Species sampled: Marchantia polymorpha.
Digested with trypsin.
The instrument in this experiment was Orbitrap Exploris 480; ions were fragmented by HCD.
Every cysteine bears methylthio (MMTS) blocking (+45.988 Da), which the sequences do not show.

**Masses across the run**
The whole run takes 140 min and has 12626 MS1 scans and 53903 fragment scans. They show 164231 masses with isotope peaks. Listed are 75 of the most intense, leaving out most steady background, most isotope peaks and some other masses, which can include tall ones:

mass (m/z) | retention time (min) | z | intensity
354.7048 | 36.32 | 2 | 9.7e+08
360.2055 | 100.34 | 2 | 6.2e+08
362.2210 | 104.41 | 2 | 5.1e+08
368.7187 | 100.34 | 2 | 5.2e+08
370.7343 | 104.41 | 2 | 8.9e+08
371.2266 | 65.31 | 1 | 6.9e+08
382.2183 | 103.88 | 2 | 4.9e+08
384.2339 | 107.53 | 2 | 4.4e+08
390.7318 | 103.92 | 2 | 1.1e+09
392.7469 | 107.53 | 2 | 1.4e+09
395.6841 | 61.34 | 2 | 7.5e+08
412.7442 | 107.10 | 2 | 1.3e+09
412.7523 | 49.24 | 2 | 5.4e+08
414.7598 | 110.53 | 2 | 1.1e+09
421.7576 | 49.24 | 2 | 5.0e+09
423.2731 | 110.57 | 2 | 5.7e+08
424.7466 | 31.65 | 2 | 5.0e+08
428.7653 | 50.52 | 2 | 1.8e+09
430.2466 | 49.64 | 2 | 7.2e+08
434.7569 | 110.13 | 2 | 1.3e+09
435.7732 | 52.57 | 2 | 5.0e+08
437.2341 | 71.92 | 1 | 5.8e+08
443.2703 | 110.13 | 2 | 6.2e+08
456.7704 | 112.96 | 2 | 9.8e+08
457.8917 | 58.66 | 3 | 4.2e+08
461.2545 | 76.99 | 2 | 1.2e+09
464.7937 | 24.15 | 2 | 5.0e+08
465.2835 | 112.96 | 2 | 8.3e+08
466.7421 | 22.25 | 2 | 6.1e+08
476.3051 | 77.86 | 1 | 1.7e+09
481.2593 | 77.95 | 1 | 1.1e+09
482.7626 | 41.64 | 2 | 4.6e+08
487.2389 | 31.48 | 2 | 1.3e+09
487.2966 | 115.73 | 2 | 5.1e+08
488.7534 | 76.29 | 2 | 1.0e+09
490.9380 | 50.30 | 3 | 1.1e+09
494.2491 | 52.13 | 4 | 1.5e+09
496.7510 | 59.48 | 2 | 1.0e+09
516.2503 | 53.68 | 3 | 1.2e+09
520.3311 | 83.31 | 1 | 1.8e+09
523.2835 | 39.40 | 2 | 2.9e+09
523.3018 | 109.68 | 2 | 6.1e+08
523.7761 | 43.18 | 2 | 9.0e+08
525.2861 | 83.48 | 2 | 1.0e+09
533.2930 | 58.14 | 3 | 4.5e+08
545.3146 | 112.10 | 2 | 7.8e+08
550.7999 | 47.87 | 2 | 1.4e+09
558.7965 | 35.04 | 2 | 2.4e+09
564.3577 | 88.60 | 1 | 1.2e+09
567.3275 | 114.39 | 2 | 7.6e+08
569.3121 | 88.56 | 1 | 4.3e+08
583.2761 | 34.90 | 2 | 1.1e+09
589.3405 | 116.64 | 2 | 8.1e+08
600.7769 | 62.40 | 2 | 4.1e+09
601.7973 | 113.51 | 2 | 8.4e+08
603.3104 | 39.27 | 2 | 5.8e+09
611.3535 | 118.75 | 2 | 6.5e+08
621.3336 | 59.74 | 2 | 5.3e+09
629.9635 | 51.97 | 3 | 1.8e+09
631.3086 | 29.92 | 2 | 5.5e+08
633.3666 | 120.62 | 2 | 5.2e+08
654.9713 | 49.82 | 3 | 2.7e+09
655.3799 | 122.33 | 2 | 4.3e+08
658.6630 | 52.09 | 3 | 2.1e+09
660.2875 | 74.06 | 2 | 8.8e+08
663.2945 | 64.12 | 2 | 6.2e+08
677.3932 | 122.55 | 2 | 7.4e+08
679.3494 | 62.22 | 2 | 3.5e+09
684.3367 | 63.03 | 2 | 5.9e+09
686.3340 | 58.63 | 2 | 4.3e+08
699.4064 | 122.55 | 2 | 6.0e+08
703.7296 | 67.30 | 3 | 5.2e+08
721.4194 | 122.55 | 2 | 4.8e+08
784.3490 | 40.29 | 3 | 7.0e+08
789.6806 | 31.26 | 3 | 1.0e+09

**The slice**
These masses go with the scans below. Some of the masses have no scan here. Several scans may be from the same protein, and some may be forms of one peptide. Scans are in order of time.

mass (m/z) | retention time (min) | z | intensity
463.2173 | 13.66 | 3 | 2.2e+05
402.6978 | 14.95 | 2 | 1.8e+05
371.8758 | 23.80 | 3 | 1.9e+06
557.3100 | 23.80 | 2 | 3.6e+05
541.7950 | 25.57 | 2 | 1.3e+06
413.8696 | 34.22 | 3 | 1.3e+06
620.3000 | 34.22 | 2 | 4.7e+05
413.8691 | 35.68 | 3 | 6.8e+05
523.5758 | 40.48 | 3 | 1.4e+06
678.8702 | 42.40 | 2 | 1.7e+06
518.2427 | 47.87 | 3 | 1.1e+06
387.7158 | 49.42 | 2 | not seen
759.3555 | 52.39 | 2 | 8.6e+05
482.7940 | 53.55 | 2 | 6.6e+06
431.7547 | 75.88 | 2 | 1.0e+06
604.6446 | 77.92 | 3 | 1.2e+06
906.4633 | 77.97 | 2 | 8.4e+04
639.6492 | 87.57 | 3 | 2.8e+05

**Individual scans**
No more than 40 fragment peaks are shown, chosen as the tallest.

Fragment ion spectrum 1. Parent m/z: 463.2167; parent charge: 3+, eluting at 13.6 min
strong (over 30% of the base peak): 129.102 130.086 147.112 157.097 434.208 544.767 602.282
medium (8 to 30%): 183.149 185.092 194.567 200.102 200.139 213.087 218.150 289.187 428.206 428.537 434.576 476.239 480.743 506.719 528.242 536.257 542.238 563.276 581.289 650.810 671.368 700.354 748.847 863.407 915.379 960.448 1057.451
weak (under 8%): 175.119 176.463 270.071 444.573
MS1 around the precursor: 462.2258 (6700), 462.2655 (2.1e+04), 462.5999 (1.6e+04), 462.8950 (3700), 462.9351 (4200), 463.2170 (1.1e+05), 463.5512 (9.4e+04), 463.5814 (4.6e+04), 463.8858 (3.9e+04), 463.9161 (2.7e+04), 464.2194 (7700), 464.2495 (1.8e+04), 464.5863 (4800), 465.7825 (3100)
Proposed sequence: SPDQQREEEAAK [0.95]
Protein: PCI domain-containing protein (AXG93_4510s1190, A0A176WFD2)
Matched peaks: 129.102 = y1-H2O | 602.282 = y10++ | 434.208 = y11+++ | 147.112 = y1 | 157.097 = a2 | 130.086 = y1-NH3 | 544.767 = y9++ | 650.810 = y11++ | 185.092 = b2 | 218.150 = y2 | 536.257 = y9-NH3++ | 213.087 = int. PD | 289.187 = y3 | 200.139 = y2-H2O | 480.743 = y8++

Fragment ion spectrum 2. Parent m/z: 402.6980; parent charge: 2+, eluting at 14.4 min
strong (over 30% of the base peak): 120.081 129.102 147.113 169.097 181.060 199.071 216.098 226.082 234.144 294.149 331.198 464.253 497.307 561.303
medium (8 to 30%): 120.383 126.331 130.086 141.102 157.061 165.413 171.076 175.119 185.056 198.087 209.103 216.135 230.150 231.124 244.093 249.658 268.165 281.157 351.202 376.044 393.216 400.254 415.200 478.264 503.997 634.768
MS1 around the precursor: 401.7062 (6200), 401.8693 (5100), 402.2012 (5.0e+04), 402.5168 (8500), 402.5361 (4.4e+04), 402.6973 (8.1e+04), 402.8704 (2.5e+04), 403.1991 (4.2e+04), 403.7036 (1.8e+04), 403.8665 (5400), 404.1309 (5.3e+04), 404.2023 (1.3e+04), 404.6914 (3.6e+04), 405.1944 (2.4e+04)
Proposed sequence: NEPAVM[Oxidation]K [0.90]
Protein: Nucleobase-ascorbate transporter 12 (AXG93_1433s1060, A0A176W8P5)
Matched peaks: 216.098 = a2 | 561.303 = y5 | 497.307 = y5-CH4SO | 129.102 = y1-H2O | 147.113 = y1 | 294.149 = y2 | 464.253 = y4 | 226.082 = b2-H2O | 281.157 = y5++ | 393.216 = y3 | 244.093 = b2 | 400.254 = y4-CH4SO | 230.150 = y2-CH4SO | 130.086 = y1-NH3 | 268.165 = int. PAV | 415.200 = int. PAVM[Oxidation]

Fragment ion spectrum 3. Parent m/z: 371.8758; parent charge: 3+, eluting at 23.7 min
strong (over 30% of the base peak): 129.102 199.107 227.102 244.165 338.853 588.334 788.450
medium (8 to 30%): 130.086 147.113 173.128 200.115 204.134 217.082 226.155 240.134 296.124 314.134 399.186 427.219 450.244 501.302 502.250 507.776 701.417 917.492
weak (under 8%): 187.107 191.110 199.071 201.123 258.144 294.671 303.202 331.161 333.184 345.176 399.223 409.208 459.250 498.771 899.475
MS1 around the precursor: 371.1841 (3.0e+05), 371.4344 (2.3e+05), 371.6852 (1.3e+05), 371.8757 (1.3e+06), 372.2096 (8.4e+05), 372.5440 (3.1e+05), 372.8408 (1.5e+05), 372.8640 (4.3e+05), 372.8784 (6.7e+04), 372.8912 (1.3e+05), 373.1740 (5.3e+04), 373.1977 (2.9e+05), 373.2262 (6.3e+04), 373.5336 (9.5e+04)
Proposed sequence: VPESISEKPK [0.99]
Protein: Intron-binding protein aquarius (AXG93_1952s1110, A0A176WNA2)
Matched peaks: 129.102 = y1-H2O | 244.165 = y2 | 588.334 = y5 | 338.853 = y9+++ | 788.450 = y7 | 917.492 = y8 | 314.134 = int. PES | 507.776 = y9++ | 147.113 = y1 | 226.155 = y2-H2O | 450.244 = y8-H2O++ | 130.086 = y1-NH3 | 701.417 = y6 | 501.302 = y4 | 296.124 = int. PES-H2O | 427.219 = b8-NH3++ | 345.176 = int. SEK | 294.671 = y5++ | 899.475 = y8-H2O | 459.250 = y8++ | 498.771 = y9-H2O++

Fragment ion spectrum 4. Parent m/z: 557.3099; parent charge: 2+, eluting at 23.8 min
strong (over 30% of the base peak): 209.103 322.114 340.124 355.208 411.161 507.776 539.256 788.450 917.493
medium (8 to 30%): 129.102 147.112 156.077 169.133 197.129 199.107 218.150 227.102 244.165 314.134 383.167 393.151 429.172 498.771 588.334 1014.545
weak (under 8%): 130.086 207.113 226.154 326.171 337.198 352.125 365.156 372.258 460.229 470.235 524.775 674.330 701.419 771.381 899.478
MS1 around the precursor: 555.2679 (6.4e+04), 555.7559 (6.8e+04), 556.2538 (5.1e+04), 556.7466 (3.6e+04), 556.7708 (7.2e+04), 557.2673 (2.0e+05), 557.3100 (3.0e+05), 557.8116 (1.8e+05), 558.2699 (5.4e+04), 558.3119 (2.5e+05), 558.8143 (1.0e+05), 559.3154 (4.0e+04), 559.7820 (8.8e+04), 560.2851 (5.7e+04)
The same neutral mass as scan 3, in a different charge state and at about the same time. Recurring here: scan 3's y1, y2, y5, y6, y7, y8 and y9++.
Proposed sequence: VPESISEKPK [0.99]
Protein: Intron-binding protein aquarius (AXG93_1952s1110, A0A176WNA2)
Matched peaks: 507.776 = y9++ | 788.450 = y7 | 917.493 = y8 | 129.102 = y1-H2O | 244.165 = y2 | 498.771 = y9-H2O++ | 588.334 = y5 | 1014.545 = y9 | 169.133 = a2 | 147.112 = y1 | 314.134 = int. PES | 197.129 = b2 | 701.419 = y6 | 130.086 = y1-NH3 | 226.154 = y2-H2O | 372.258 = y3 | 326.171 = b3 | 899.478 = y8-H2O

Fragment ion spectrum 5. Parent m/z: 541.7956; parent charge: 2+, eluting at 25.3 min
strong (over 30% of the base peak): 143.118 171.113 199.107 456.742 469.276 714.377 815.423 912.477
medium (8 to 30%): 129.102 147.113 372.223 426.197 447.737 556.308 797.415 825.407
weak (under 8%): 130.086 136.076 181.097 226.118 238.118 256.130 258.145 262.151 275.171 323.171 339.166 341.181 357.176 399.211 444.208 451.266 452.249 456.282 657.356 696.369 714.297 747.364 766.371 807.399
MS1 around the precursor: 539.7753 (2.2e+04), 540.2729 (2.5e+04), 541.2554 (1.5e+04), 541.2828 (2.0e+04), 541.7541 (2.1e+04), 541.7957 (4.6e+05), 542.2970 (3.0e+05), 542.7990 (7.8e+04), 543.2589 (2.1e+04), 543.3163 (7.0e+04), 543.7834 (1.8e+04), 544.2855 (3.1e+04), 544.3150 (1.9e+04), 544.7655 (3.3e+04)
Proposed sequence: AVPTGTSPPQK [0.99]
Protein: Nucleobase-ascorbate transporter 12 (AXG93_1433s1060, A0A176W8P5)
Matched peaks: 815.423 = y8 | 714.377 = y7 | 469.276 = y4 | 456.742 = y9++ | 143.118 = a2 | 171.113 = b2 | 912.477 = y9 | 199.107 = int. PT | 556.308 = y5 | 129.102 = y1-H2O | 447.737 = y9-H2O++ | 147.113 = y1 | 372.223 = y3 | 797.415 = y8-H2O | 130.086 = y1-NH3 | 451.266 = y4-H2O | 696.369 = y7-H2O | 444.208 = int. PTGTS | 258.145 = y2-NH3 | 238.118 = int. PTG-H2O | 657.356 = y6 | 323.171 = int. PPQ | 181.097 = int. PT-H2O | 357.176 = int. PTGT | 226.118 = int. PQ | 275.171 = y2 | 256.130 = int. PTG | 399.211 = y8-H2O++ | 452.249 = y4-NH3

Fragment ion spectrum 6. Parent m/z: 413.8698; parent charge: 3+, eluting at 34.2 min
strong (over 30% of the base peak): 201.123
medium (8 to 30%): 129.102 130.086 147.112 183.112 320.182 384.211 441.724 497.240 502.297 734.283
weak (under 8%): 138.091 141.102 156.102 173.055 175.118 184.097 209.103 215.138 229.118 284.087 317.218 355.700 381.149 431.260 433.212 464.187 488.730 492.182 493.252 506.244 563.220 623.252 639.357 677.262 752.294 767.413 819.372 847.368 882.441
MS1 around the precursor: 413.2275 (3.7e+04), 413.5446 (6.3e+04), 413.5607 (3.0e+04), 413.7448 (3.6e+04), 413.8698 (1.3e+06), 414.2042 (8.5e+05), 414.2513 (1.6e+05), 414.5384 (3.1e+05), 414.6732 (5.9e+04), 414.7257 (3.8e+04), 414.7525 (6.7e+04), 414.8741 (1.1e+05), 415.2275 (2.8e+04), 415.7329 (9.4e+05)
Proposed sequence: DLEN[Deamidated]GAHANGLK [0.99]
Protein: Nucleobase-ascorbate transporter 12 (AXG93_1433s1060, A0A176W8P5)
Matched peaks: 201.123 = a2 | 147.112 = y1 | 130.086 = y1-NH3 | 129.102 = y1-H2O | 441.724 = y9++ | 384.211 = y8++ | 497.240 = y10-H2O++ | 502.297 = y5 | 320.182 = y6++ | 639.357 = y6 | 229.118 = b2 | 767.413 = y8 | 431.260 = y4 | 433.212 = y9-NH3++ | 882.441 = y9 | 317.218 = y3 | 209.103 = int. AH | 173.055 = int. N[Deamidated]G | 355.700 = y7++ | 381.149 = int. N[Deamidated]GAH | 506.244 = y10++

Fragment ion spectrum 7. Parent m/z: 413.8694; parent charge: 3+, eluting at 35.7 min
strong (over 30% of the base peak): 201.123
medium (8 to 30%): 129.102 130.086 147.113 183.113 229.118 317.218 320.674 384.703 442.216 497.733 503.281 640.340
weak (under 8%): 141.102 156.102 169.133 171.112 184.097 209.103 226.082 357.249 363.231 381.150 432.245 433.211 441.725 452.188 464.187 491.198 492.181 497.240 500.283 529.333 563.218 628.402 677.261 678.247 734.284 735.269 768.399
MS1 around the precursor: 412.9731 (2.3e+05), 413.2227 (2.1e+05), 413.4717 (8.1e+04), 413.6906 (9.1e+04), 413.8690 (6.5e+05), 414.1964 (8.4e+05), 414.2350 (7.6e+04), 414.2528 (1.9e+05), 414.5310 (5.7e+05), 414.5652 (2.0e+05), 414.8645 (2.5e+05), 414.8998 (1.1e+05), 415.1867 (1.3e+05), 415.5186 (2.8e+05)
Same precursor as scan 6, but 2 min later. A modification may sit on another residue here, which would move the fragments between the two sites. Shared peaks include that scan's b2, y1, y3 and y9++.
Proposed sequence: DLENGAHAN[Deamidated]GLK [0.99]
Protein: Nucleobase-ascorbate transporter 12 (AXG93_1433s1060, A0A176W8P5)
Matched peaks: 201.123 = a2 | 147.113 = y1 | 129.102 = y1-H2O | 130.086 = y1-NH3 | 503.281 = y5 | 497.733 = y10-NH3++ | 317.218 = y3 | 384.703 = y8++ | 640.340 = y6 | 229.118 = b2 | 320.674 = y6++ | 432.245 = y4 | 768.399 = y8 | 497.240 = y10-H2O++ | 381.150 = int. HAN[Deamidated]G | 433.211 = y9-NH3++ | 441.725 = y9++ | 209.103 = int. AH | 171.112 = int. GL

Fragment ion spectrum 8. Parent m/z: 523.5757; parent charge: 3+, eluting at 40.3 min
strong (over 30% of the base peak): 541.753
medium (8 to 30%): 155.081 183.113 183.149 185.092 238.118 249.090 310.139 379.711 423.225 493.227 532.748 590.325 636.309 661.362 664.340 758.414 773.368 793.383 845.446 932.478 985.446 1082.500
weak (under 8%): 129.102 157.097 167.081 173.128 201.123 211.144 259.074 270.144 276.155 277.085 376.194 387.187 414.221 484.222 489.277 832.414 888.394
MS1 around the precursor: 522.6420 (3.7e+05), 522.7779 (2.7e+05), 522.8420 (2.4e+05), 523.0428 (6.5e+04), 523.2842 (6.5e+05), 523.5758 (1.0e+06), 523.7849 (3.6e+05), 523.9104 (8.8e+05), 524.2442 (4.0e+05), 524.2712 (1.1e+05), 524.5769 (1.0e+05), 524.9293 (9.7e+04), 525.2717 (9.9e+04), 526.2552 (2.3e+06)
Proposed sequence: M[Oxidation]EPLPPDHSYNPR [0.99]
Protein: Nucleobase-ascorbate transporter 12 (AXG93_1433s1060, A0A176W8P5)
Matched peaks: 541.753 = y9++ | 493.227 = y8++ | 249.090 = a2 | 183.149 = int. PL-CO | 985.446 = y8 | 636.309 = y5 | 773.368 = y6 | 1082.500 = y9 | 310.139 = b3-CH4SO | 532.748 = y9-H2O++ | 423.225 = b4-CH4SO | 387.187 = y6++ | 211.144 = int. PL | 259.074 = b2-H2O | 484.222 = y8-H2O++ | 888.394 = y7 | 277.085 = b2
Apparently also in the isolation window: LSSPATLNSR, 2+, precursor 523.28. Ions: 201.123 = b2 | 376.194 = y3 | 489.277 = y4 | 590.325 = y5 | 661.362 = y6 | 758.414 = y7 | 845.446 = y8 | 932.478 = y9

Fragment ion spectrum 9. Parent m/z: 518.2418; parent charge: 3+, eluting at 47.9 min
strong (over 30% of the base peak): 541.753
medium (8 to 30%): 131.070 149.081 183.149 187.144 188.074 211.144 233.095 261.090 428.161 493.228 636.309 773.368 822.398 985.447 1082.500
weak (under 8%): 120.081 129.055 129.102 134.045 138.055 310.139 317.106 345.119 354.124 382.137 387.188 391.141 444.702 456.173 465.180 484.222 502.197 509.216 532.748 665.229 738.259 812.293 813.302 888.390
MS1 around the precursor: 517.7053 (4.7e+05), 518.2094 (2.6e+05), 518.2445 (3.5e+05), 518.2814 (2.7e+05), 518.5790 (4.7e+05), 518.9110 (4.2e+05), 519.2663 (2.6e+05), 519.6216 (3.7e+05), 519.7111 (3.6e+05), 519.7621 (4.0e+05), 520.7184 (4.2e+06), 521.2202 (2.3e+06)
Against scan 8, this peptide measures about 16.00 Da lighter. Recurring here: that scan's y5, y6, y6++, y7, y8, y8++, y9 and y9++. Moved by the same mass: scan 8's b2 to 261.090.
Proposed sequence: MEPLPPDHSYNPR [0.99]
Protein: Nucleobase-ascorbate transporter 12 (AXG93_1433s1060, A0A176W8P5)
Matched peaks: 541.753 = y9++ | 493.228 = y8++ | 183.149 = int. PL-CO | 233.095 = a2 | 985.447 = y8 | 773.368 = y6 | 636.309 = y5 | 261.090 = b2 | 211.144 = int. PL | 1082.500 = y9 | 387.188 = y6++ | 484.222 = y8-H2O++ | 532.748 = y9-H2O++ | 310.139 = int. PPD | 888.390 = y7 | 444.702 = y7++

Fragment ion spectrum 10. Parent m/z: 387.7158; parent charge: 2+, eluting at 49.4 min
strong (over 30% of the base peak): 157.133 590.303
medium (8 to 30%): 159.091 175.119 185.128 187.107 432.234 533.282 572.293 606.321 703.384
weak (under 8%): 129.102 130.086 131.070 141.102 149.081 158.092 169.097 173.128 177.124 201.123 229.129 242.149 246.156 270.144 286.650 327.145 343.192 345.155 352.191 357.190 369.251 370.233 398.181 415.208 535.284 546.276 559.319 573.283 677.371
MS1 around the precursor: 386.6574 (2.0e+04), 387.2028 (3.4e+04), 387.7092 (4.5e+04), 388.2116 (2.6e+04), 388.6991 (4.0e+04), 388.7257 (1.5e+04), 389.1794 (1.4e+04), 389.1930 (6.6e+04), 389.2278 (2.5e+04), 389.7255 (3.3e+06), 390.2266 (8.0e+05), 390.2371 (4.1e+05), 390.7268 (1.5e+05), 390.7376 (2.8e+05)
Proposed sequence: ALGTWAR [0.99]
Protein: Nucleobase-ascorbate transporter 12 (AXG93_1433s1060, A0A176W8P5)
Matched peaks: 590.303 = y5 | 157.133 = a2 | 175.119 = y1 | 572.293 = y5-H2O | 185.128 = b2 | 159.091 = imm. W | 432.234 = y3 | 533.282 = y4 | 703.384 = y6 | 327.145 = int. GTW-H2O | 246.156 = y2 | 286.650 = y5-H2O++ | 415.208 = y3-NH3 | 229.129 = y2-NH3 | 345.155 = int. GTW | 158.092 = y1-NH3 | 242.149 = b3

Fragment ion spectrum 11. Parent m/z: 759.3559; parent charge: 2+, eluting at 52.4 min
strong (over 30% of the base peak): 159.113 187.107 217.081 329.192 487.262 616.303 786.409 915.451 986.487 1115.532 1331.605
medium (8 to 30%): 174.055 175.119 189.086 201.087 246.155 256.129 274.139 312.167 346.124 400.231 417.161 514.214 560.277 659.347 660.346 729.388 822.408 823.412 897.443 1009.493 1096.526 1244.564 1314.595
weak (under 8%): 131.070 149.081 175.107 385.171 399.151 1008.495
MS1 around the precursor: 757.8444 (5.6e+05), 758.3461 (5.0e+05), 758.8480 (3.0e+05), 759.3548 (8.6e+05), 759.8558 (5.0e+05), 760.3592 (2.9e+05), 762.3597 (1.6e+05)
Proposed sequence: SVSEEAEGIESAPGR [0.99]
Protein: AAA+ ATPase domain-containing protein (AXG93_2742s1000, A0A176VGT3)
Matched peaks: 786.409 = y8 | 986.487 = y10 | 915.451 = y9 | 159.113 = a2 | 1331.605 = y13 | 329.192 = y3 | 616.303 = y6 | 487.262 = y5 | 1115.532 = y11 | 187.107 = b2 | 217.081 = int. SE | 346.124 = int. SEE | 729.388 = y7 | 400.231 = y4 | 175.119 = y1 | 312.167 = y3-NH3 | 1244.564 = y12 | 189.086 = int. SE-CO | 274.139 = b3 | 897.443 = y9-H2O | 417.161 = int. SEEA | 201.087 = int. EA | 514.214 = b5-H2O | 256.129 = b3-H2O | 385.171 = b4-H2O

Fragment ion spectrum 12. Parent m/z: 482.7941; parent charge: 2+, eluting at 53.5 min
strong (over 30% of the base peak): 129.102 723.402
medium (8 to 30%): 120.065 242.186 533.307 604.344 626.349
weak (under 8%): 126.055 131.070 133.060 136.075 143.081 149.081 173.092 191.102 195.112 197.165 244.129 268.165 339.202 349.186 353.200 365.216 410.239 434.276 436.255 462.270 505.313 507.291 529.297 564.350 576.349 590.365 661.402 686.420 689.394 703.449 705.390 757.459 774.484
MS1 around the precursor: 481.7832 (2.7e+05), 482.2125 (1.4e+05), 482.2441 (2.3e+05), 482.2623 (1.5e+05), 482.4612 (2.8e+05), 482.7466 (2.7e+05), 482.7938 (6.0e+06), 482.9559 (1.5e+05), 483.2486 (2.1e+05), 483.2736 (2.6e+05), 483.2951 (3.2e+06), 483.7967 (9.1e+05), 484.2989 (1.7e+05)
Proposed sequence: LKPPPGLAAT [0.99]
Protein: Nucleobase-ascorbate transporter 12 (AXG93_1433s1060, A0A176W8P5)
Matched peaks: 723.402 = y8 | 626.349 = y7 | 120.065 = y1 | 242.186 = b2 | 533.307 = int. PPPGLA | 462.270 = int. PPPGL | 191.102 = y2 | 173.092 = y2-H2O | 529.297 = y6 | 436.255 = int. PPGLA | 507.291 = int. PPGLAA | 774.484 = b8 | 339.202 = int. PGLA | 268.165 = int. PGL | 703.449 = b7 | 410.239 = int. PGLAA | 349.186 = int. PPPG | 590.365 = b6 | 365.216 = int. PPGL | 757.459 = b8-NH3 | 686.420 = b7-NH3 | 244.129 = y3-H2O | 705.390 = y8-H2O

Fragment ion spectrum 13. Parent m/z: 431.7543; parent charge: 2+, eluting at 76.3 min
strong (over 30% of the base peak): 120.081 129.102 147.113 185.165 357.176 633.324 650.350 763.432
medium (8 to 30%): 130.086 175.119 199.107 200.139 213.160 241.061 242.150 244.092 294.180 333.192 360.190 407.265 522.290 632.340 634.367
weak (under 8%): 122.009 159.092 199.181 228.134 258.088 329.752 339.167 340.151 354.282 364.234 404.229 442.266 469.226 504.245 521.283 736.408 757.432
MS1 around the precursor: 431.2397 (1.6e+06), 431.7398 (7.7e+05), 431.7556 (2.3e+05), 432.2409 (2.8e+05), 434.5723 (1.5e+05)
Proposed sequence: VLQDLFK [0.99]
Protein: Poly [ADP-ribose] polymerase (AXG93_960s1190, A0A176VF79)
Matched peaks: 185.165 = a2 | 763.432 = y6 | 650.350 = y5 | 357.176 = int. LQD | 129.102 = y1-H2O | 633.324 = y5-NH3 | 147.113 = y1 | 120.081 = imm. F | 294.180 = y2 | 522.290 = y4 | 130.086 = y1-NH3 | 244.092 = int. QD | 632.340 = y5-H2O | 407.265 = y3 | 213.160 = b2 | 242.150 = int. LQ | 504.245 = int. QDLF

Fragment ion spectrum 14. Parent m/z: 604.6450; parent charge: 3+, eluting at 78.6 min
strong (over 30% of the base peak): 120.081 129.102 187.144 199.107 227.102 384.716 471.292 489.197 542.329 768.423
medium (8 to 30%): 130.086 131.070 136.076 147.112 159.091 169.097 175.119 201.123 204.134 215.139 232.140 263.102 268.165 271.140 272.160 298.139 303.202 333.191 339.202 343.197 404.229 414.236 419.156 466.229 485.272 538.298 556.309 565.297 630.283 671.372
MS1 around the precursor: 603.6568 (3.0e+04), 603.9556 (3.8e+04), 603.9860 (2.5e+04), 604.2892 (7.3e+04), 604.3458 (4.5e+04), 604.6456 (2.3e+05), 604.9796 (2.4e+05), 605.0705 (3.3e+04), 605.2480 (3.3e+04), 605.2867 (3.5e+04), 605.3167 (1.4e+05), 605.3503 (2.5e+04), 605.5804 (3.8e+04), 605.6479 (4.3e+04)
Proposed sequence: TLQAAAPEFDPEAPAVGK [0.99]
Protein: Nucleobase-ascorbate transporter 12 (AXG93_1433s1060, A0A176W8P5)
Matched peaks: 120.081 = imm. F | 384.716 = y8++ | 768.423 = y8 | 227.102 = int. PE | 187.144 = a2 | 471.292 = y5 | 489.197 = int. PEFD | 129.102 = y1-H2O | 542.329 = y6 | 199.107 = int. PE-CO | 204.134 = y2 | 671.372 = y7 | 169.097 = int. AP | 298.139 = int. APE | 147.112 = y1 | 303.202 = y3 | 263.102 = int. FD | 215.139 = b2 | 556.309 = b6 | 343.197 = b3 | 485.272 = b5 | 414.236 = b4 | 565.297 = int. PEAPAV | 538.298 = b6-H2O | 271.140 = int. QAA | 268.165 = int. PAV | 466.229 = int. PEAPA | 130.086 = y1-NH3 | 339.202 = int. APAV

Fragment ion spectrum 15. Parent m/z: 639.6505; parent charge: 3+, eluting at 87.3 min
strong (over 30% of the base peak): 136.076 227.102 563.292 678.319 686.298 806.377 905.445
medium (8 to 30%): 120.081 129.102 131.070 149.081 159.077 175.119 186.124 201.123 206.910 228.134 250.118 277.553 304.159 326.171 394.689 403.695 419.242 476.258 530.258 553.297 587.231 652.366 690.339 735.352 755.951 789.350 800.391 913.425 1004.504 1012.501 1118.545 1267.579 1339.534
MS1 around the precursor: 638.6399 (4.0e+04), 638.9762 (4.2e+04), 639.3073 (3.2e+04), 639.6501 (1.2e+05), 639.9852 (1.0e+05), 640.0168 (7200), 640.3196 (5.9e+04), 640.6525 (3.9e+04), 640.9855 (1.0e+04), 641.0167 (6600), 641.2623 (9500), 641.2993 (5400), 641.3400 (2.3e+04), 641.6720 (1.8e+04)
Proposed sequence: ASSDPEVINVVQN[Deamidated]SGPFR [0.99]
Protein: Nucleobase-ascorbate transporter 12 (AXG93_1433s1060, A0A176W8P5)
Matched peaks: 806.377 = y7 | 678.319 = y6 | 563.292 = y5 | 905.445 = y8 | 686.298 = b7 | 227.102 = int. PE | 394.689 = y7-H2O++ | 789.350 = y7-NH3 | 476.258 = y4 | 228.134 = int. IN | 913.425 = b9 | 175.119 = y1 | 652.366 = int. PEVINV | 326.171 = int. PEV | 587.231 = b6 | 159.077 = b2 | 1012.501 = b10 | 553.297 = int. PEVIN | 419.242 = y3 | 120.081 = imm. F | 1004.504 = y9 | 403.695 = y7++

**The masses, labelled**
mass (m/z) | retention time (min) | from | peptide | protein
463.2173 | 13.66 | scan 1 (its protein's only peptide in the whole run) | SPDQQREEEAAK | PCI domain-containing protein (A0A176WFD2) (rests on one peptide)
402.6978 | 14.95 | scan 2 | NEPAVM[Oxidation]K | Nucleobase-ascorbate transporter 12 (A0A176W8P5)
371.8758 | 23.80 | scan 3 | VPESISEKPK | Intron-binding protein aquarius (A0A176WNA2)
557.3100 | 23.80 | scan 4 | VPESISEKPK | Intron-binding protein aquarius (A0A176WNA2)
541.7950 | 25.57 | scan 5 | AVPTGTSPPQK | Nucleobase-ascorbate transporter 12 (A0A176W8P5)
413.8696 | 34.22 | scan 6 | DLEN[Deamidated]GAHANGLK | Nucleobase-ascorbate transporter 12 (A0A176W8P5)
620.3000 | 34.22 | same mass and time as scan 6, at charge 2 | DLEN[Deamidated]GAHANGLK | Nucleobase-ascorbate transporter 12 (A0A176W8P5)
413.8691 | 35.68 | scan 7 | DLENGAHAN[Deamidated]GLK | Nucleobase-ascorbate transporter 12 (A0A176W8P5)
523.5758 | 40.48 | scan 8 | M[Oxidation]EPLPPDHSYNPR | Nucleobase-ascorbate transporter 12 (A0A176W8P5)
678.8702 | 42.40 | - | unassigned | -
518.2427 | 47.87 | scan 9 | MEPLPPDHSYNPR | Nucleobase-ascorbate transporter 12 (A0A176W8P5)
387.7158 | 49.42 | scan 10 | ALGTWAR | Nucleobase-ascorbate transporter 12 (A0A176W8P5)
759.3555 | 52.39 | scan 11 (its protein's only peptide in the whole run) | SVSEEAEGIESAPGR | AAA+ ATPase domain-containing protein (A0A176VGT3) (rests on one peptide)
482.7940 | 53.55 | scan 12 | LKPPPGLAAT | Nucleobase-ascorbate transporter 12 (A0A176W8P5)
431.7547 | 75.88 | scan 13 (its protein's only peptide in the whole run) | VLQDLFK | Poly [ADP-ribose] polymerase (A0A176VF79) (rests on one peptide)
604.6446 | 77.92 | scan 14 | TLQAAAPEFDPEAPAVGK | Nucleobase-ascorbate transporter 12 (A0A176W8P5)
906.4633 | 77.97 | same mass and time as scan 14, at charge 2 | TLQAAAPEFDPEAPAVGK | Nucleobase-ascorbate transporter 12 (A0A176W8P5)
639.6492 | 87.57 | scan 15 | ASSDPEVINVVQN[Deamidated]SGPFR | Nucleobase-ascorbate transporter 12 (A0A176W8P5)

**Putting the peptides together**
- Scans 2, 5, 6, 7, 8, 9, 10, 12, 14 and 15: 8 peptides of Nucleobase-ascorbate transporter 12 (AXG93_1433s1060, A0A176W8P5). These scans cover residues 2-30, 39-58, 104-115, 120-129, 152-169 and 721-727 of its 747 residues.